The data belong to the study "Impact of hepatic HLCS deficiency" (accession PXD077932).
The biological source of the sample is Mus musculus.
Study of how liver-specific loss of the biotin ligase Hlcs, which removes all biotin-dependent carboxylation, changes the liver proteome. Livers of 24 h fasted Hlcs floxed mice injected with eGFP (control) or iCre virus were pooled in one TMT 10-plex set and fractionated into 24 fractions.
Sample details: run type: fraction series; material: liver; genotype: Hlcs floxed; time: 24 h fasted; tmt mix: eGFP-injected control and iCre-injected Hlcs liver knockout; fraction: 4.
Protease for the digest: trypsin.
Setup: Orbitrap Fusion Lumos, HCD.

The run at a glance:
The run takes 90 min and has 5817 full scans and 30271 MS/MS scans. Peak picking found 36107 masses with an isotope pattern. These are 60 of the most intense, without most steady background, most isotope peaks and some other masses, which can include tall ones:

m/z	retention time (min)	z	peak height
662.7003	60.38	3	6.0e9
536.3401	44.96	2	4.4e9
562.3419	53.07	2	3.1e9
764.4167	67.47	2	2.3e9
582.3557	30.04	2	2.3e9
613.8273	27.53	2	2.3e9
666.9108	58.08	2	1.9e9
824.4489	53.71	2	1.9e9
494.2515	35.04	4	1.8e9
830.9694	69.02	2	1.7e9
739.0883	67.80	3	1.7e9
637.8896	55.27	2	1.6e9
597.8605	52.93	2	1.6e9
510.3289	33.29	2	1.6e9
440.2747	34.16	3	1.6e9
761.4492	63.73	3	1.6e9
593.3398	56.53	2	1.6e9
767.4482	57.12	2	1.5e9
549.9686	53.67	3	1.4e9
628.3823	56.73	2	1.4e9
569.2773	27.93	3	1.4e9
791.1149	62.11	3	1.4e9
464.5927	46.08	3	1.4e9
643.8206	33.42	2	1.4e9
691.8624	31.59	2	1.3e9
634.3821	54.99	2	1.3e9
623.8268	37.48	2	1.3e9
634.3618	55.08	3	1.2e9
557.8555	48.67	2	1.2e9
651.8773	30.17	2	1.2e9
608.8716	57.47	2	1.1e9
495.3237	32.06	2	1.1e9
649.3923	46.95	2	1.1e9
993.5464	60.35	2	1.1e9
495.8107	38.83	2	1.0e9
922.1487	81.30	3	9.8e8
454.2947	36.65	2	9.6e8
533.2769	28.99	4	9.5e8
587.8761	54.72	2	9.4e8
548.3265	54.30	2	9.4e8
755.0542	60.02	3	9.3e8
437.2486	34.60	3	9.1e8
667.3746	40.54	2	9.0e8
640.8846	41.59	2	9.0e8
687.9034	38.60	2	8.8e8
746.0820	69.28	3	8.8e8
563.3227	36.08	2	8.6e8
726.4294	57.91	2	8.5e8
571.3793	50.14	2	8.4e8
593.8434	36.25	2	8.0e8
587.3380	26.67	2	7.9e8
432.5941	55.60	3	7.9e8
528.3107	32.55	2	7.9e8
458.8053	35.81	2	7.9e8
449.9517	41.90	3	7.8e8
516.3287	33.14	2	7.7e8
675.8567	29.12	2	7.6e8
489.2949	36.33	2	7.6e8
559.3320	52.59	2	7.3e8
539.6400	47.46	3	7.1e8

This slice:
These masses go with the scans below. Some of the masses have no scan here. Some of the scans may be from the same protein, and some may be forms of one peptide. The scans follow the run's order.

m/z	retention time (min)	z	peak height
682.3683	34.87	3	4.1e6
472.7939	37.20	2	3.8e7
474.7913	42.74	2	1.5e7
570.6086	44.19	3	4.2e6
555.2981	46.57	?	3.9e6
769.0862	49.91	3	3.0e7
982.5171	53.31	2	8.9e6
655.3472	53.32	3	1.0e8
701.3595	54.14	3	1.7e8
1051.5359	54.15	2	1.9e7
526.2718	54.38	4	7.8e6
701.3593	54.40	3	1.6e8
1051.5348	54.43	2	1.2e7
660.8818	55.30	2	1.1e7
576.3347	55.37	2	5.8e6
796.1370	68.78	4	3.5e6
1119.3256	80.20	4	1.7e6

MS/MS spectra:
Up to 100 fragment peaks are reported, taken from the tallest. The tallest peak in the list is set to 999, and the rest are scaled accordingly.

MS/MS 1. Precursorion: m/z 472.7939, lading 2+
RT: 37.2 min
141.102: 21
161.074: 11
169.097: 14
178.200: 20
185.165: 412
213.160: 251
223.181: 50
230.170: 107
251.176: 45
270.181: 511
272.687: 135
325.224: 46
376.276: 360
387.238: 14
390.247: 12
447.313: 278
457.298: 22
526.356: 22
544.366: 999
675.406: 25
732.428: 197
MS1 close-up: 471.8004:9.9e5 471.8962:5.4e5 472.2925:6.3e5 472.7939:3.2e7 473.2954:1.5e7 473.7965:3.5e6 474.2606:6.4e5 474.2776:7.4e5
Suggested sequence: LVGMPAK[+229.1629] 0.99
Fragment annotation: internal PA-CO at 141.102; internal PA at 169.097; a2 at 185.165; b2 at 213.160; intact tag at 230.170; b3 at 270.181; y1 at 376.276; y2 at 447.313; y3-H2O at 526.356; y3 at 544.366; y4 at 675.406; y5 at 732.428

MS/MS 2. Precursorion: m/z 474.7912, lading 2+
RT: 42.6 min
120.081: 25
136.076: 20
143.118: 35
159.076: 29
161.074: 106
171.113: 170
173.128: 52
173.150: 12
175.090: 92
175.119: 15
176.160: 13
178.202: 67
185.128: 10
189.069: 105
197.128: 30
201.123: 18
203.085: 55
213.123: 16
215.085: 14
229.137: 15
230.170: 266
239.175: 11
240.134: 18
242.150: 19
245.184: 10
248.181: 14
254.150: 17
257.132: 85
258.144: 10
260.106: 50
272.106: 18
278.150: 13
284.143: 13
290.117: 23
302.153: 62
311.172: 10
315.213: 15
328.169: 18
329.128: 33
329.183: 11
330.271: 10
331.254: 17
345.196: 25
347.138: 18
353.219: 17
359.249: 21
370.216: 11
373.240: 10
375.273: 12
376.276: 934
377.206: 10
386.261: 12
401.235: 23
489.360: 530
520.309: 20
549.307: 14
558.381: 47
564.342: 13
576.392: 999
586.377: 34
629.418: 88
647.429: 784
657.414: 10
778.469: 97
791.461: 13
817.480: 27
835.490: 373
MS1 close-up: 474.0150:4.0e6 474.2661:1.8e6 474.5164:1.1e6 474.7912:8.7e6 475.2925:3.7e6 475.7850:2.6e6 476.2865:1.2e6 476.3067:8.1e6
Suggested sequence: IGMASLK[+229.1629] 0.98
Fragment annotation: a2 at 143.118; internal AS at 159.076; internal GM-CO at 161.074; b2 at 171.113; internal SL-CO at 173.128; internal MA-CO at 175.090; internal GM at 189.069; internal SL at 201.123; internal MA at 203.085; intact tag at 230.170; internal GMA at 260.106; internal MAS-H2O at 272.106; b3-H2O at 284.143; internal MAS at 290.117; b3 at 302.153; y4-H2O++ at 315.213; internal GMAS at 347.138; y1-NH3 at 359.249; y1 at 376.276; y2 at 489.360; y3-H2O at 558.381; y3 at 576.392; y4-H2O at 629.418; y4 at 647.429; y5 at 778.469; y6-H2O at 817.480; y6 at 835.490

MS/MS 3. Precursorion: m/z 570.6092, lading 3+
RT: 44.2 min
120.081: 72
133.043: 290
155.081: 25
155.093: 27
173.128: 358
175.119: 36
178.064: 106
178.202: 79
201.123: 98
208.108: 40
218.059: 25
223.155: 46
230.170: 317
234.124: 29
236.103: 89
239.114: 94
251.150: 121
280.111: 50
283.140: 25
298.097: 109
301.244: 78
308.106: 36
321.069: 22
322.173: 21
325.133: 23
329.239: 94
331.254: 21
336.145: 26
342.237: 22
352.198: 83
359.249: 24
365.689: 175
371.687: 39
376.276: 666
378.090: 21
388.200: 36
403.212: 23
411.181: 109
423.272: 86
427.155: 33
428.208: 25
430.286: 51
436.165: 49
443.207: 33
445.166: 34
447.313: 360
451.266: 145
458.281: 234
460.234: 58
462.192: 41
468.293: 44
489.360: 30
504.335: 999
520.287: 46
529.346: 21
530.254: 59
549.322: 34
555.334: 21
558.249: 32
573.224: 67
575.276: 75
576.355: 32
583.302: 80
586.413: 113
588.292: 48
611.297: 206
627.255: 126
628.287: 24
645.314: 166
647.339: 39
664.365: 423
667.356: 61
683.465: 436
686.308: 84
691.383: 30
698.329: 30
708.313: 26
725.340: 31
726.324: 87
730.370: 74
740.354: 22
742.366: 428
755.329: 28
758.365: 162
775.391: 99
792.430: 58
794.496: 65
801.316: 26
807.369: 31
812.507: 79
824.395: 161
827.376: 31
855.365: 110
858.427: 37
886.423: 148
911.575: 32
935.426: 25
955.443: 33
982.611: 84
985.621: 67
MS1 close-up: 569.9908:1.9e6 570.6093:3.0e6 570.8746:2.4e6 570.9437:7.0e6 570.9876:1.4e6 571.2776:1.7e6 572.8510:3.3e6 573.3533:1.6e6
Suggested sequence: SLLHC[+57.0215]FQC[+57.0215]C[+57.0215]GAK[+229.1629] 0.99
Fragment annotation: imm F at 120.081; imm C(cam) at 133.043; a2 at 173.128; b2 at 201.123; internal C[+57.0215]G at 218.059; internal LH-CO at 223.155; intact tag at 230.170; internal LH at 251.150; internal C[+57.0215]F-CO at 280.111; internal HC[+57.0215] at 298.097; internal C[+57.0215]F at 308.106; internal C[+57.0215]C[+57.0215] at 321.069; y1-NH3 at 359.249; y1 at 376.276; internal C[+57.0215]C[+57.0215]G at 378.090; internal LHC[+57.0215] at 411.181; a4 at 423.272; y2-NH3 at 430.286; internal C[+57.0215]FQ at 436.165; internal HC[+57.0215]F at 445.166; y2 at 447.313; b4 at 451.266; y3 at 504.335; internal LHC[+57.0215]F at 558.249; internal HC[+57.0215]FQ at 573.224; a5 at 583.302; b5 at 611.297; y4-NH3 at 647.339; y4 at 664.365; a6 at 730.370; b6-H2O at 740.354; b6 at 758.365; y5-NH3 at 807.369; y5 at 824.395; a7 at 858.427; b7 at 886.423; y6-NH3 at 935.426

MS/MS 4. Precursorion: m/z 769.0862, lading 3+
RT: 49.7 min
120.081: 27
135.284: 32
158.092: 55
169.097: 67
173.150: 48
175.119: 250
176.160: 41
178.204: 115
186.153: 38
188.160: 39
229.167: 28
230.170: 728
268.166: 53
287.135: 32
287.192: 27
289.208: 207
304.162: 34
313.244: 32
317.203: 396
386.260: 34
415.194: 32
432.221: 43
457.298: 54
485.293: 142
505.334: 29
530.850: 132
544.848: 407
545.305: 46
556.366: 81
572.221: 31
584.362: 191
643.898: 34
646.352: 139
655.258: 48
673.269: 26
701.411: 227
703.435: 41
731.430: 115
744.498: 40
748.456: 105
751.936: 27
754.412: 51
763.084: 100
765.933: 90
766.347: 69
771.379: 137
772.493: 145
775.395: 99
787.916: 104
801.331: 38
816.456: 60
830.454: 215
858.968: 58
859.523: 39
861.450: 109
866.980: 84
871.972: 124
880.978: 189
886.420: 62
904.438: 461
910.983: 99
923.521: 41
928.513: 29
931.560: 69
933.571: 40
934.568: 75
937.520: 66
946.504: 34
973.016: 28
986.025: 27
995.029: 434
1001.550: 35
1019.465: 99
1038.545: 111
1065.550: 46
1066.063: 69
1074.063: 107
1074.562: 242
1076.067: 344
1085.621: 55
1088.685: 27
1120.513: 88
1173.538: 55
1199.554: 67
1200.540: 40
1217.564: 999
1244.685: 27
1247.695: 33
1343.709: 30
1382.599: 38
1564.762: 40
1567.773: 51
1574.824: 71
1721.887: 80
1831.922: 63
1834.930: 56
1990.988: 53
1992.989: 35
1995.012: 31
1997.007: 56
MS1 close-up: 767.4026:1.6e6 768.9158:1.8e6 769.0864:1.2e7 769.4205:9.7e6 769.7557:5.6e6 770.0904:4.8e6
Suggested sequence: [+229.1629]-SPAVFK[+229.1629]PTDEETIQER 0.99
Fragment annotation: imm F at 120.081; y1-NH3 at 158.092; internal PA at 169.097; y1 at 175.119; intact tag at 230.170; internal PAV at 268.166; y2-NH3 at 287.135; a1 at 289.208; y2 at 304.162; b1 at 317.203; a2 at 386.260; y3-NH3 at 415.194; y3 at 432.221; a3 at 457.298; b3 at 485.293; internal FK[+229.1629] at 505.334; b6++ at 544.848; y4 at 545.305; a4 at 556.366; internal PTDEE at 572.221; b4 at 584.362; b8++ at 643.898; y5 at 646.352; internal PTDEET at 673.269; b9++ at 701.411; a5 at 703.435; b5 at 731.430; p-H2O+++ at 763.084; b10++ at 765.933; internal PAVFK[+229.1629] at 772.493; y6 at 775.395; y11++ at 787.916; b11++ at 830.454; y12++ at 861.450; b12-H2O++ at 871.972; b12++ at 880.978; y7-H2O at 886.420; y7 at 904.438; y13++ at 910.983; b13-H2O++ at 928.513; b13++ at 937.520; y14++ at 946.504; y15-H2O++ at 986.025; y15++ at 995.029; b14++ at 1001.550; y8 at 1019.465; b15++ at 1066.063; b6 at 1088.685; y9 at 1120.513; y10-H2O at 1199.554; y10-NH3 at 1200.540; y10 at 1217.564; y11 at 1574.824; y12 at 1721.887

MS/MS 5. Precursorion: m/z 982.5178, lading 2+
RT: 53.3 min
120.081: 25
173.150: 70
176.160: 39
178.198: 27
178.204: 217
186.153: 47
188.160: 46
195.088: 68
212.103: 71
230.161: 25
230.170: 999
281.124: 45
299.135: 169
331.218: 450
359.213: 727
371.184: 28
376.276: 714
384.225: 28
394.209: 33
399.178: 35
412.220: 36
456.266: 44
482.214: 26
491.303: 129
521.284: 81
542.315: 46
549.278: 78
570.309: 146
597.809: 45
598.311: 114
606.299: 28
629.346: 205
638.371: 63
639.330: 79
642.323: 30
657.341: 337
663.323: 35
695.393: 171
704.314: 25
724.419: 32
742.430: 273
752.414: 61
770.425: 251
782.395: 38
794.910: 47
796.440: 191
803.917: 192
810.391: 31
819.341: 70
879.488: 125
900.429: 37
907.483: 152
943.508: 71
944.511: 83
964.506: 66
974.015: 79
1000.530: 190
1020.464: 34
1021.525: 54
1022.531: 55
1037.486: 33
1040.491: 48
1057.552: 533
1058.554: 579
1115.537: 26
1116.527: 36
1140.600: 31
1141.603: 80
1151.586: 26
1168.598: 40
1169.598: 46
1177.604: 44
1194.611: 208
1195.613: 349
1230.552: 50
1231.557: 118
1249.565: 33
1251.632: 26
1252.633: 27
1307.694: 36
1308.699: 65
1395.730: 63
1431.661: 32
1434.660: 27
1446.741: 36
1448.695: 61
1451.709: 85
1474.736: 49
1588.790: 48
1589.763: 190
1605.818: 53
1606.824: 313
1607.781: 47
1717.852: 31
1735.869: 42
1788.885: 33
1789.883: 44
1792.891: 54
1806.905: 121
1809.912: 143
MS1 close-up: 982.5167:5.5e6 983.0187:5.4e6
Suggested sequence: [+229.1629]-EPNSLHGGFTGFDK[+229.1629] 0.99
Fragment annotation: imm F at 120.081; internal HG at 195.088; internal PN at 212.103; intact tag at 230.170; internal PNS-H2O at 281.124; internal PNS at 299.135; a1 at 331.218; b1 at 359.213; y1 at 376.276; internal HGGF at 399.178; internal PNSL at 412.220; b2 at 456.266; y2 at 491.303; a3 at 542.315; internal PNSLH at 549.278; b3 at 570.309; y9++ at 597.809; internal PNSLHG at 606.299; a4 at 629.346; y3 at 638.371; b4-H2O at 639.330; b4 at 657.341; y4 at 695.393; a5 at 742.430; b5-H2O at 752.414; b5 at 770.425; y5 at 796.440; a6 at 879.488; b6 at 907.483; y6 at 943.508; y6 isotope at 944.511; b7 at 964.506; y7 at 1000.530; b8 at 1021.525; b8 isotope at 1022.531; y8 at 1057.552; y8 isotope at 1058.554; a9 at 1140.600; b9 at 1168.598; b9 isotope at 1169.598; y9 at 1194.611; b10-H2O at 1251.632; b10-H2O isotope at 1252.633; y10 at 1307.694; y13 at 1605.818

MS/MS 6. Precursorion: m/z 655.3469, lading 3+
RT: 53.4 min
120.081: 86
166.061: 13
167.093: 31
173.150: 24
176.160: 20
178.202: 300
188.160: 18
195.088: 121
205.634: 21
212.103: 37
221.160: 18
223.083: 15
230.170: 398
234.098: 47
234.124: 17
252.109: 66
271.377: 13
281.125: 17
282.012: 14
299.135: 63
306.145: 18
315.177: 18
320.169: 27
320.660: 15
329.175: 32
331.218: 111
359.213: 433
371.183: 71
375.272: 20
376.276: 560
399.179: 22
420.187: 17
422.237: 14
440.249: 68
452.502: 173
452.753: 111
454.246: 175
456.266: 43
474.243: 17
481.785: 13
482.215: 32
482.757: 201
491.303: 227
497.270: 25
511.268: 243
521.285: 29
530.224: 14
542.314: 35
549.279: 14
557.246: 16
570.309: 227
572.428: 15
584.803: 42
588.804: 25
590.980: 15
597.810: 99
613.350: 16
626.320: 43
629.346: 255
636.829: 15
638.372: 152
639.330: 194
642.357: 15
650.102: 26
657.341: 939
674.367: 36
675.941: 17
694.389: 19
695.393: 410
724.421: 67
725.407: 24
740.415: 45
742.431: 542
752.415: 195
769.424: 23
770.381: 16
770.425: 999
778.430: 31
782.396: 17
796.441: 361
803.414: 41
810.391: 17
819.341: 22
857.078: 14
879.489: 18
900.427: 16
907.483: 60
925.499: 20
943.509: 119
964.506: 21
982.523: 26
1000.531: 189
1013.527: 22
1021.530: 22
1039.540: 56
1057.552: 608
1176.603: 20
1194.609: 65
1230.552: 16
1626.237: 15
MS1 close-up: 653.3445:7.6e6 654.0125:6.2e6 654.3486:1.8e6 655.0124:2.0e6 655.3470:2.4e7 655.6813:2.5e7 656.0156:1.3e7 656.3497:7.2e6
Same neutral mass as scan 5, at another charge and at about the same time. Shared peaks include scan 5's y3, y4, y5, y6, y7, y8, y9 and y9++.
Suggested sequence: [+229.1629]-EPNSLHGGFTGFDK[+229.1629] 0.99
Fragment annotation: imm F at 120.081; internal HG-CO at 167.093; internal HG at 195.088; internal PN at 212.103; intact tag at 230.170; internal HGG at 252.109; internal PNS-H2O at 281.125; internal PNS at 299.135; internal GFT at 306.145; a1 at 331.218; b1 at 359.213; y1 at 376.276; internal HGGF at 399.179; b6++ at 454.246; b2 at 456.266; b7-NH3++ at 474.243; b7++ at 482.757; y2 at 491.303; b8++ at 511.268; a3 at 542.314; internal PNSLH at 549.279; b3 at 570.309; b9++ at 584.803; y9-H2O++ at 588.804; y9++ at 597.810; b10-H2O++ at 626.320; a4 at 629.346; y3 at 638.372; b4-H2O at 639.330; b4 at 657.341; y4 at 695.393; a5 at 742.431; b5-H2O at 752.415; b5 at 770.425; y5-H2O at 778.430; y5 at 796.441; y13++ at 803.414; a6 at 879.489; b6 at 907.483; y6-H2O at 925.499; y6 at 943.509; b7 at 964.506; y7-H2O at 982.523; y7 at 1000.531; b8 at 1021.530; y8-H2O at 1039.540; y8 at 1057.552; y9-H2O at 1176.603; y9 at 1194.609

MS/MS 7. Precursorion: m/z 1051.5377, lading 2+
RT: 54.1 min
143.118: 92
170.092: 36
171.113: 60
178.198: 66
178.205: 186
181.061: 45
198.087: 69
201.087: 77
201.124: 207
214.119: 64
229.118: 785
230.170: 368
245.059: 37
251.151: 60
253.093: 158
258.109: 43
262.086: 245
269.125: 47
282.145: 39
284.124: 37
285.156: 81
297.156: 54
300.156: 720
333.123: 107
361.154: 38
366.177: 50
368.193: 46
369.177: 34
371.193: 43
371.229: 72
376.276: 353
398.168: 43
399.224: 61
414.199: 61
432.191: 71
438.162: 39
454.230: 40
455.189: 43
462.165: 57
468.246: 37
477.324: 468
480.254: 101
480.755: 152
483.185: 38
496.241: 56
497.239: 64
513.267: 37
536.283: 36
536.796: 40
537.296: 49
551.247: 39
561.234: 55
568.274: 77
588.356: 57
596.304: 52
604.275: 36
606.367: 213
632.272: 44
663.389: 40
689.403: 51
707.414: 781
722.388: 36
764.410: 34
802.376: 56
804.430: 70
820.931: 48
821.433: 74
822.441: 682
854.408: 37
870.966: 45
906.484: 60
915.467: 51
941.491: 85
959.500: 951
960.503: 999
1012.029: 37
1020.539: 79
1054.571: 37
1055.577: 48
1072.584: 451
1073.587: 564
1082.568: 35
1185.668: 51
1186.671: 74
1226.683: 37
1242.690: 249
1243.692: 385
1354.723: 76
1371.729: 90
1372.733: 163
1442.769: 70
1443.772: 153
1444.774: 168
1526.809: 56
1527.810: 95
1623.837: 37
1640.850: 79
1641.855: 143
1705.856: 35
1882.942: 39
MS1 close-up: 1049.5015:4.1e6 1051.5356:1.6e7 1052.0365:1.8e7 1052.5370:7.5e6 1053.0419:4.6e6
Suggested sequence: VEAVNM[+15.9949]AEGIIHDTETK[+229.1629] 0.99
Fragment annotation: internal AV-CO at 143.118; internal AV at 171.113; internal EA at 201.087; a2 at 201.124; internal VN at 214.119; b2 at 229.118; intact tag at 230.170; internal IH at 251.151; internal HD at 253.093; internal AEG at 258.109; internal NM[+15.9949] at 262.086; b3-H2O at 282.145; internal AVN at 285.156; b3 at 300.156; internal NM[+15.9949]A at 333.123; internal VNM[+15.9949] at 361.154; internal IHD at 366.177; internal AEGI at 371.193; a4 at 371.229; y1 at 376.276; b4 at 399.224; internal EAVN at 414.199; internal AVNM[+15.9949] at 432.191; internal NM[+15.9949]AE at 462.165; y2 at 477.324; internal HDTE at 483.185; b5-NH3 at 496.241; b5 at 513.267; y3-H2O at 588.356; b6-CH4SO at 596.304; y3 at 606.367; y4-H2O at 689.403; y4 at 707.414; y5-H2O at 804.430; y5 at 822.441; y6-H2O at 941.491; y6 at 959.500; y6 isotope at 960.503; y7-H2O at 1054.571; y7-H2O isotope at 1055.577; y7 at 1072.584; y7 isotope at 1073.587; y8 at 1185.668; y8 isotope at 1186.671; y9 at 1242.690; y10 at 1371.729; y11 at 1442.769

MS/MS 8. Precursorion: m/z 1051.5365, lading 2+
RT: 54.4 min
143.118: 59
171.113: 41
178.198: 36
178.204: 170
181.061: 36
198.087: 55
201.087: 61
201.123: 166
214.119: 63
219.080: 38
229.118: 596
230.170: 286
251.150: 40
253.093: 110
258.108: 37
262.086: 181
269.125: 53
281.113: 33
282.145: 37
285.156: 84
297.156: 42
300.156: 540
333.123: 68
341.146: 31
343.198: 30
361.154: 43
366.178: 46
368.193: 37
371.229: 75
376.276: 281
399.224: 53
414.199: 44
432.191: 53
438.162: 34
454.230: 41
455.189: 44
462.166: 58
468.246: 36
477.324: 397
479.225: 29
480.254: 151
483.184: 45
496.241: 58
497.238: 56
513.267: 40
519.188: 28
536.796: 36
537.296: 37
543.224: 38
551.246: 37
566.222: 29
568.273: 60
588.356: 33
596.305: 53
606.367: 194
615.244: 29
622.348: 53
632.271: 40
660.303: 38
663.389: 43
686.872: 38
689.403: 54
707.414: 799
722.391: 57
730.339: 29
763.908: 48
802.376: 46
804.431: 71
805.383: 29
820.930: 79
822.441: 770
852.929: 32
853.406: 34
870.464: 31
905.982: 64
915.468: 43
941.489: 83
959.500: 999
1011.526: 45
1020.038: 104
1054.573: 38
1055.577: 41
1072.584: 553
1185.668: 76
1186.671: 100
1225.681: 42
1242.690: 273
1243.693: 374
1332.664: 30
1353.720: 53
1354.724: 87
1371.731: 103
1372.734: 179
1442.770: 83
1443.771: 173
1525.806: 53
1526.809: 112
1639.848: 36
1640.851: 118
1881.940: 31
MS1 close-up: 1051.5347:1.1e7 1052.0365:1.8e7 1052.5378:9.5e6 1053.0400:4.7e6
Same precursor as scan 7 and at about the same time. Shared peaks include scan 7's y4, y5, y6, y7, y8, y9, y10 and y11.
Suggested sequence: VEAVNM[+15.9949]AEGIIHDTETK[+229.1629] 0.99
Fragment annotation: internal AV-CO at 143.118; internal AV at 171.113; internal EA at 201.087; a2 at 201.123; internal VN at 214.119; internal M[+15.9949]A at 219.080; b2 at 229.118; intact tag at 230.170; internal IH at 251.150; internal HD at 253.093; internal AEG at 258.108; internal NM[+15.9949] at 262.086; b3-H2O at 282.145; internal AVN at 285.156; b3 at 300.156; internal NM[+15.9949]A at 333.123; internal VNM[+15.9949] at 361.154; internal IHD at 366.178; a4 at 371.229; y1 at 376.276; b4 at 399.224; internal EAVN at 414.199; internal AVNM[+15.9949] at 432.191; internal NM[+15.9949]AE at 462.166; y2 at 477.324; internal HDTE at 483.184; b5-NH3 at 496.241; b5 at 513.267; y3-H2O at 588.356; b6-CH4SO at 596.305; y3 at 606.367; b6 at 660.303; y4-H2O at 689.403; y4 at 707.414; y5-H2O at 804.431; y5 at 822.441; b9-CH4SO at 853.406; y6-H2O at 941.489; y6 at 959.500; y7-H2O at 1054.573; y7-H2O isotope at 1055.577; y7 at 1072.584; y8 at 1185.668; y8 isotope at 1186.671; y9 at 1242.690; y9 isotope at 1243.693; y10-H2O at 1353.720; y10-H2O isotope at 1354.724; y10 at 1371.731; y11 at 1442.770; y12-CH4SO at 1525.806; y13-CH4SO at 1639.848

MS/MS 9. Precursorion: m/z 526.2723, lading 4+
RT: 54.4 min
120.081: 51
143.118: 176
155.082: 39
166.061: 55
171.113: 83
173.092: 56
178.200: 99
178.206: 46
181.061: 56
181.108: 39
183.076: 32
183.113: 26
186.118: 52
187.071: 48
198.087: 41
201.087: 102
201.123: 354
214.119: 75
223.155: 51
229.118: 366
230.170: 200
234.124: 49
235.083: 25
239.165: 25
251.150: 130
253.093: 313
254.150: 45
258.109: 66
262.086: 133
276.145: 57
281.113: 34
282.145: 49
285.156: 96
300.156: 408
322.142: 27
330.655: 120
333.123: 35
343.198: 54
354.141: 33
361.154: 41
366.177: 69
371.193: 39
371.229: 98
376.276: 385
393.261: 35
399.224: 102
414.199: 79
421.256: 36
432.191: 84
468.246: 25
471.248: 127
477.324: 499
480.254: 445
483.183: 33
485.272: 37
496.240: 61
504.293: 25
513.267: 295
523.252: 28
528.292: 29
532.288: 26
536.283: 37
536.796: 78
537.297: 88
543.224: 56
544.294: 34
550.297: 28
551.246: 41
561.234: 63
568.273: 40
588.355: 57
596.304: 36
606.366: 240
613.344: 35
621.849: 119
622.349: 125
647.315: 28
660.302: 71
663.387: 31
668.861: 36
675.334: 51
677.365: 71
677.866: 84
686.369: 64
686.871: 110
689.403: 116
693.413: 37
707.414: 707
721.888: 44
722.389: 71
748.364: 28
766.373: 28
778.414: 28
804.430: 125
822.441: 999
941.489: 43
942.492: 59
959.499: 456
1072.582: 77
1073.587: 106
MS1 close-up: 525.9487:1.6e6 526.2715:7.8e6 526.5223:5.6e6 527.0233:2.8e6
The same neutral mass as scan 7, in a different charge state and at about the same time. The peaks in common include scan 7's b5, y1, y2, y3, y4, y5, y6 and y7.
Suggested sequence: VEAVNM[+15.9949]AEGIIHDTETK[+229.1629] 0.99
Fragment annotation: internal AV-CO at 143.118; internal AV at 171.113; internal EA-CO at 173.092; internal EA-H2O at 183.076; internal EG at 187.071; internal EA at 201.087; a2 at 201.123; internal VN at 214.119; internal IH-CO at 223.155; b2 at 229.118; intact tag at 230.170; y2++ at 239.165; internal IH at 251.150; internal HD at 253.093; internal AEG at 258.109; internal NM[+15.9949] at 262.086; b3-H2O at 282.145; internal AVN at 285.156; b3 at 300.156; internal NM[+15.9949]A at 333.123; internal HDT at 354.141; internal VNM[+15.9949] at 361.154; internal IHD at 366.177; internal AEGI at 371.193; a4 at 371.229; y1 at 376.276; b4 at 399.224; internal EAVN at 414.199; internal GIIH at 421.256; internal AVNM[+15.9949] at 432.191; y6-H2O++ at 471.248; y2 at 477.324; y6++ at 480.254; internal HDTE at 483.183; a5 at 485.272; b5-NH3 at 496.240; b5 at 513.267; y7++ at 536.796; y7++ isotope at 537.297; y3-H2O at 588.355; b6-CH4SO at 596.304; y3 at 606.366; y9++ at 621.849; y9++ isotope at 622.349; b6 at 660.302; y10-H2O++ at 677.365; y10-H2O++ isotope at 677.866; y10++ at 686.369; y4-H2O at 689.403; y4 at 707.414; y11++ at 721.888; y11++ isotope at 722.389; y5-H2O at 804.430; y5 at 822.441; y6-H2O at 941.489; y6 at 959.499; y7 at 1072.582

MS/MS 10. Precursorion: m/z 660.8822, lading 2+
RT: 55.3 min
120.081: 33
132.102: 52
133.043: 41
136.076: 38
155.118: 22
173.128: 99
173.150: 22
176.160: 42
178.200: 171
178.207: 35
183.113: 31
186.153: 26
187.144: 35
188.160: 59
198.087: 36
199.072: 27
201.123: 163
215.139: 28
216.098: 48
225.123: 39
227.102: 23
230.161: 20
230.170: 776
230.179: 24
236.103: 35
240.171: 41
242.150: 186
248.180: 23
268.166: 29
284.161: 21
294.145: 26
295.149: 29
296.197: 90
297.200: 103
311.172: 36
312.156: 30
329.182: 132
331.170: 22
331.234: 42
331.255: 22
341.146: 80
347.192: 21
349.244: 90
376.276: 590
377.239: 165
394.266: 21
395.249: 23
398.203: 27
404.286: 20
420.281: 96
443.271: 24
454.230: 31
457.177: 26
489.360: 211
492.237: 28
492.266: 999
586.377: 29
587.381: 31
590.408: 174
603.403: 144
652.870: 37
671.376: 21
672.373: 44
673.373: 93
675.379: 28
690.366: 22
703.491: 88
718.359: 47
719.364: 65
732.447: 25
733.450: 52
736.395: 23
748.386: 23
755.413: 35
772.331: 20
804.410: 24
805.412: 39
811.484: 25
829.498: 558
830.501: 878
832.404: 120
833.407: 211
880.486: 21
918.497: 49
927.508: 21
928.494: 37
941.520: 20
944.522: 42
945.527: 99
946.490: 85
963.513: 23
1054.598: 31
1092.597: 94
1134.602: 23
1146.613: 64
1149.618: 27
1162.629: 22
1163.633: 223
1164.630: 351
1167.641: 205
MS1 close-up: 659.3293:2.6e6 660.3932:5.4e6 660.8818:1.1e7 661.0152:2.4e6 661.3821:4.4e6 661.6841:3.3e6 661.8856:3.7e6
Suggested sequence: [+229.1629]-FDPENIK[+229.1629] 0.99
Fragment annotation: imm F at 120.081; intact tag at 230.170; internal PEN at 341.146; a1 at 349.244; y1 at 376.276; b1 at 377.239; internal PENI at 454.230; y2 at 489.360; b2 at 492.266; y3-NH3 at 586.377; y3 at 603.403; a4 at 690.366; b4 at 718.359; y4 at 732.447; a5 at 804.410; y5-H2O at 811.484; y5 at 829.498; b5 at 832.404; y6-NH3 at 927.508; y6 at 944.522

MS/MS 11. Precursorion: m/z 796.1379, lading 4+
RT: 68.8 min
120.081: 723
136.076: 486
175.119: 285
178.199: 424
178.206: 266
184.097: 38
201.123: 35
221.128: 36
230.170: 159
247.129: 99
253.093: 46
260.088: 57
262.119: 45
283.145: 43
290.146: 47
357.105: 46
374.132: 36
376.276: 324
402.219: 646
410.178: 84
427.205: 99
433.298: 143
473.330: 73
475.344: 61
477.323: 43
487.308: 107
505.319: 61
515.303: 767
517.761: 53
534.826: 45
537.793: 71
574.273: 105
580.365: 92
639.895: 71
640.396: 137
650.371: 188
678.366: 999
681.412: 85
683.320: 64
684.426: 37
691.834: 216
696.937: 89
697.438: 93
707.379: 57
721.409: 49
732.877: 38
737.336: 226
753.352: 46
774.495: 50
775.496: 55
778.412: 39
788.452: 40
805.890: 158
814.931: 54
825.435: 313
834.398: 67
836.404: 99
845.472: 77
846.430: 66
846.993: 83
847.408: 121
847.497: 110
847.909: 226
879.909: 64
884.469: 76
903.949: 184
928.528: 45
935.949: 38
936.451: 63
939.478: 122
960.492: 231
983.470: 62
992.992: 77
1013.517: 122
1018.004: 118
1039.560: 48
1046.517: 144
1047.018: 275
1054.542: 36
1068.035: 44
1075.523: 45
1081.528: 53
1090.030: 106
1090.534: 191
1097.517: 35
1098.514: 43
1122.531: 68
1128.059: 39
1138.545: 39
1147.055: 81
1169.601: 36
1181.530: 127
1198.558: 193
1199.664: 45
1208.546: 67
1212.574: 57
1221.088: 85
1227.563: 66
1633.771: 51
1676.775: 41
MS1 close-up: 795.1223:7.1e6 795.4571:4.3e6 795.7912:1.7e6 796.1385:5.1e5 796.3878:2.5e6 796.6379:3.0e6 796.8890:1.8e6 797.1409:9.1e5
Suggested sequence: [+229.1629]-GDIYFNSGDLLM[+15.9949]IDRENFVYFHDR 0.99
Fragment annotation: imm F at 120.081; imm Y at 136.076; y1 at 175.119; intact tag at 230.170; internal HD at 253.093; internal SGD at 260.088; internal FN at 262.119; y2 at 290.146; internal NSGD at 374.132; b2 at 402.219; y3-NH3 at 410.178; y3 at 427.205; a3 at 487.308; b3 at 515.303; y4 at 574.273; a4 at 650.371; b4 at 678.366; y10-NH3++ at 683.320; y10++ at 691.834; y5 at 737.336; y12++ at 805.890; b5 at 825.435; y6 at 836.404; y14-CH4SO++ at 903.949; y14++ at 935.949; y14++ isotope at 936.451; b6 at 939.478; y7 at 983.470; y8 at 1097.517; y8 isotope at 1098.514; b9-NH3 at 1181.530; b9 at 1198.558; y9-H2O at 1208.546

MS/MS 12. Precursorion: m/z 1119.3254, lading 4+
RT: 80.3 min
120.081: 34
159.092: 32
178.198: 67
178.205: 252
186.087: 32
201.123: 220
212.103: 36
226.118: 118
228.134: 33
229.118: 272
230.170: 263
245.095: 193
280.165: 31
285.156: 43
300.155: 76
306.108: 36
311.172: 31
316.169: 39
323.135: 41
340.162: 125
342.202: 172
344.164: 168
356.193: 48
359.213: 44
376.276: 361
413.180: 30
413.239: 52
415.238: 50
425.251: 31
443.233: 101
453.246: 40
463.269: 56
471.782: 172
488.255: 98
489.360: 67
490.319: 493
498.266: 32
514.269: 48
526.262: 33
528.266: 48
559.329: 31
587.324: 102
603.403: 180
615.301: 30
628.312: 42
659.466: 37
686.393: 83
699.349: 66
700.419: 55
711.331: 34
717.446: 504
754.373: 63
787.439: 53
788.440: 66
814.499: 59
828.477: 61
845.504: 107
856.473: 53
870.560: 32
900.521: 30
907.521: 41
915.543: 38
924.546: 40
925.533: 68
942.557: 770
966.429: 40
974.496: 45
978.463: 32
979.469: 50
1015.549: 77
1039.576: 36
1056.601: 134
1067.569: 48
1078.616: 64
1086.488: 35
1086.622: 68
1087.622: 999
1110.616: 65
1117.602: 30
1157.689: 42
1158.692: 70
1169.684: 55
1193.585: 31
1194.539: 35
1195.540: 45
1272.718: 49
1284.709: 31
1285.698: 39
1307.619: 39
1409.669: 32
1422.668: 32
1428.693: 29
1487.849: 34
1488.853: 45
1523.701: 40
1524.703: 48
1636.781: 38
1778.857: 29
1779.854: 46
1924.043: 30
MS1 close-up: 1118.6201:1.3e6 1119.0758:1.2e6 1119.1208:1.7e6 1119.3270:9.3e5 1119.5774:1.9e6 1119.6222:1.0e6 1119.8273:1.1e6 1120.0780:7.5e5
Suggested sequence: none found

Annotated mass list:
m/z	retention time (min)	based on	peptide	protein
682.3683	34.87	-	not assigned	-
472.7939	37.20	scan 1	LVGMPAK[+229.1629]	Hspa9
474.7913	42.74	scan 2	IGMASLK[+229.1629]	Slc27a2
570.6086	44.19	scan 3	SLLHC[+57.0215]FQC[+57.0215]C[+57.0215]GAK[+229.1629]	Slc27a2
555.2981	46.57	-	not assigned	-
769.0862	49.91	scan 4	[+229.1629]-SPAVFK[+229.1629]PTDEETIQER	Iigp1
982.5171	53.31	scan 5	[+229.1629]-EPNSLHGGFTGFDK[+229.1629]	Galm
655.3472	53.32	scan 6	[+229.1629]-EPNSLHGGFTGFDK[+229.1629]	Galm
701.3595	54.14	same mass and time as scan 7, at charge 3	VEAVNM[+15.9949]AEGIIHDTETK[+229.1629]	Hspa9
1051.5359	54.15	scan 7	VEAVNM[+15.9949]AEGIIHDTETK[+229.1629]	Hspa9
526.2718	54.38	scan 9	VEAVNM[+15.9949]AEGIIHDTETK[+229.1629]	Hspa9
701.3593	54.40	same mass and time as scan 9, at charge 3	VEAVNM[+15.9949]AEGIIHDTETK[+229.1629]	Hspa9
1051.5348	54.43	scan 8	VEAVNM[+15.9949]AEGIIHDTETK[+229.1629]	Hspa9
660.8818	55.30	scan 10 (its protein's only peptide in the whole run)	[+229.1629]-FDPENIK[+229.1629]	Cyp4f15 (rests on one peptide)
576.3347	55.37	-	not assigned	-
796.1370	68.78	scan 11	[+229.1629]-GDIYFNSGDLLM[+15.9949]IDRENFVYFHDR	Slc27a2
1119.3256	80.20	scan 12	not assigned	-

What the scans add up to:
- Scans 1, 7, 8 and 9: 2 peptides of Stress-70 protein, mitochondrial (Hspa9, P38647). These scans cover residues 100-106 and 579-595 of its 679 residues.
- Scans 2, 3 and 11: 3 peptides of Long-chain fatty acid transport protein 2 (Slc27a2, O35488). These scans cover residues 142-153, 457-480 and 524-530 of its 620 residues.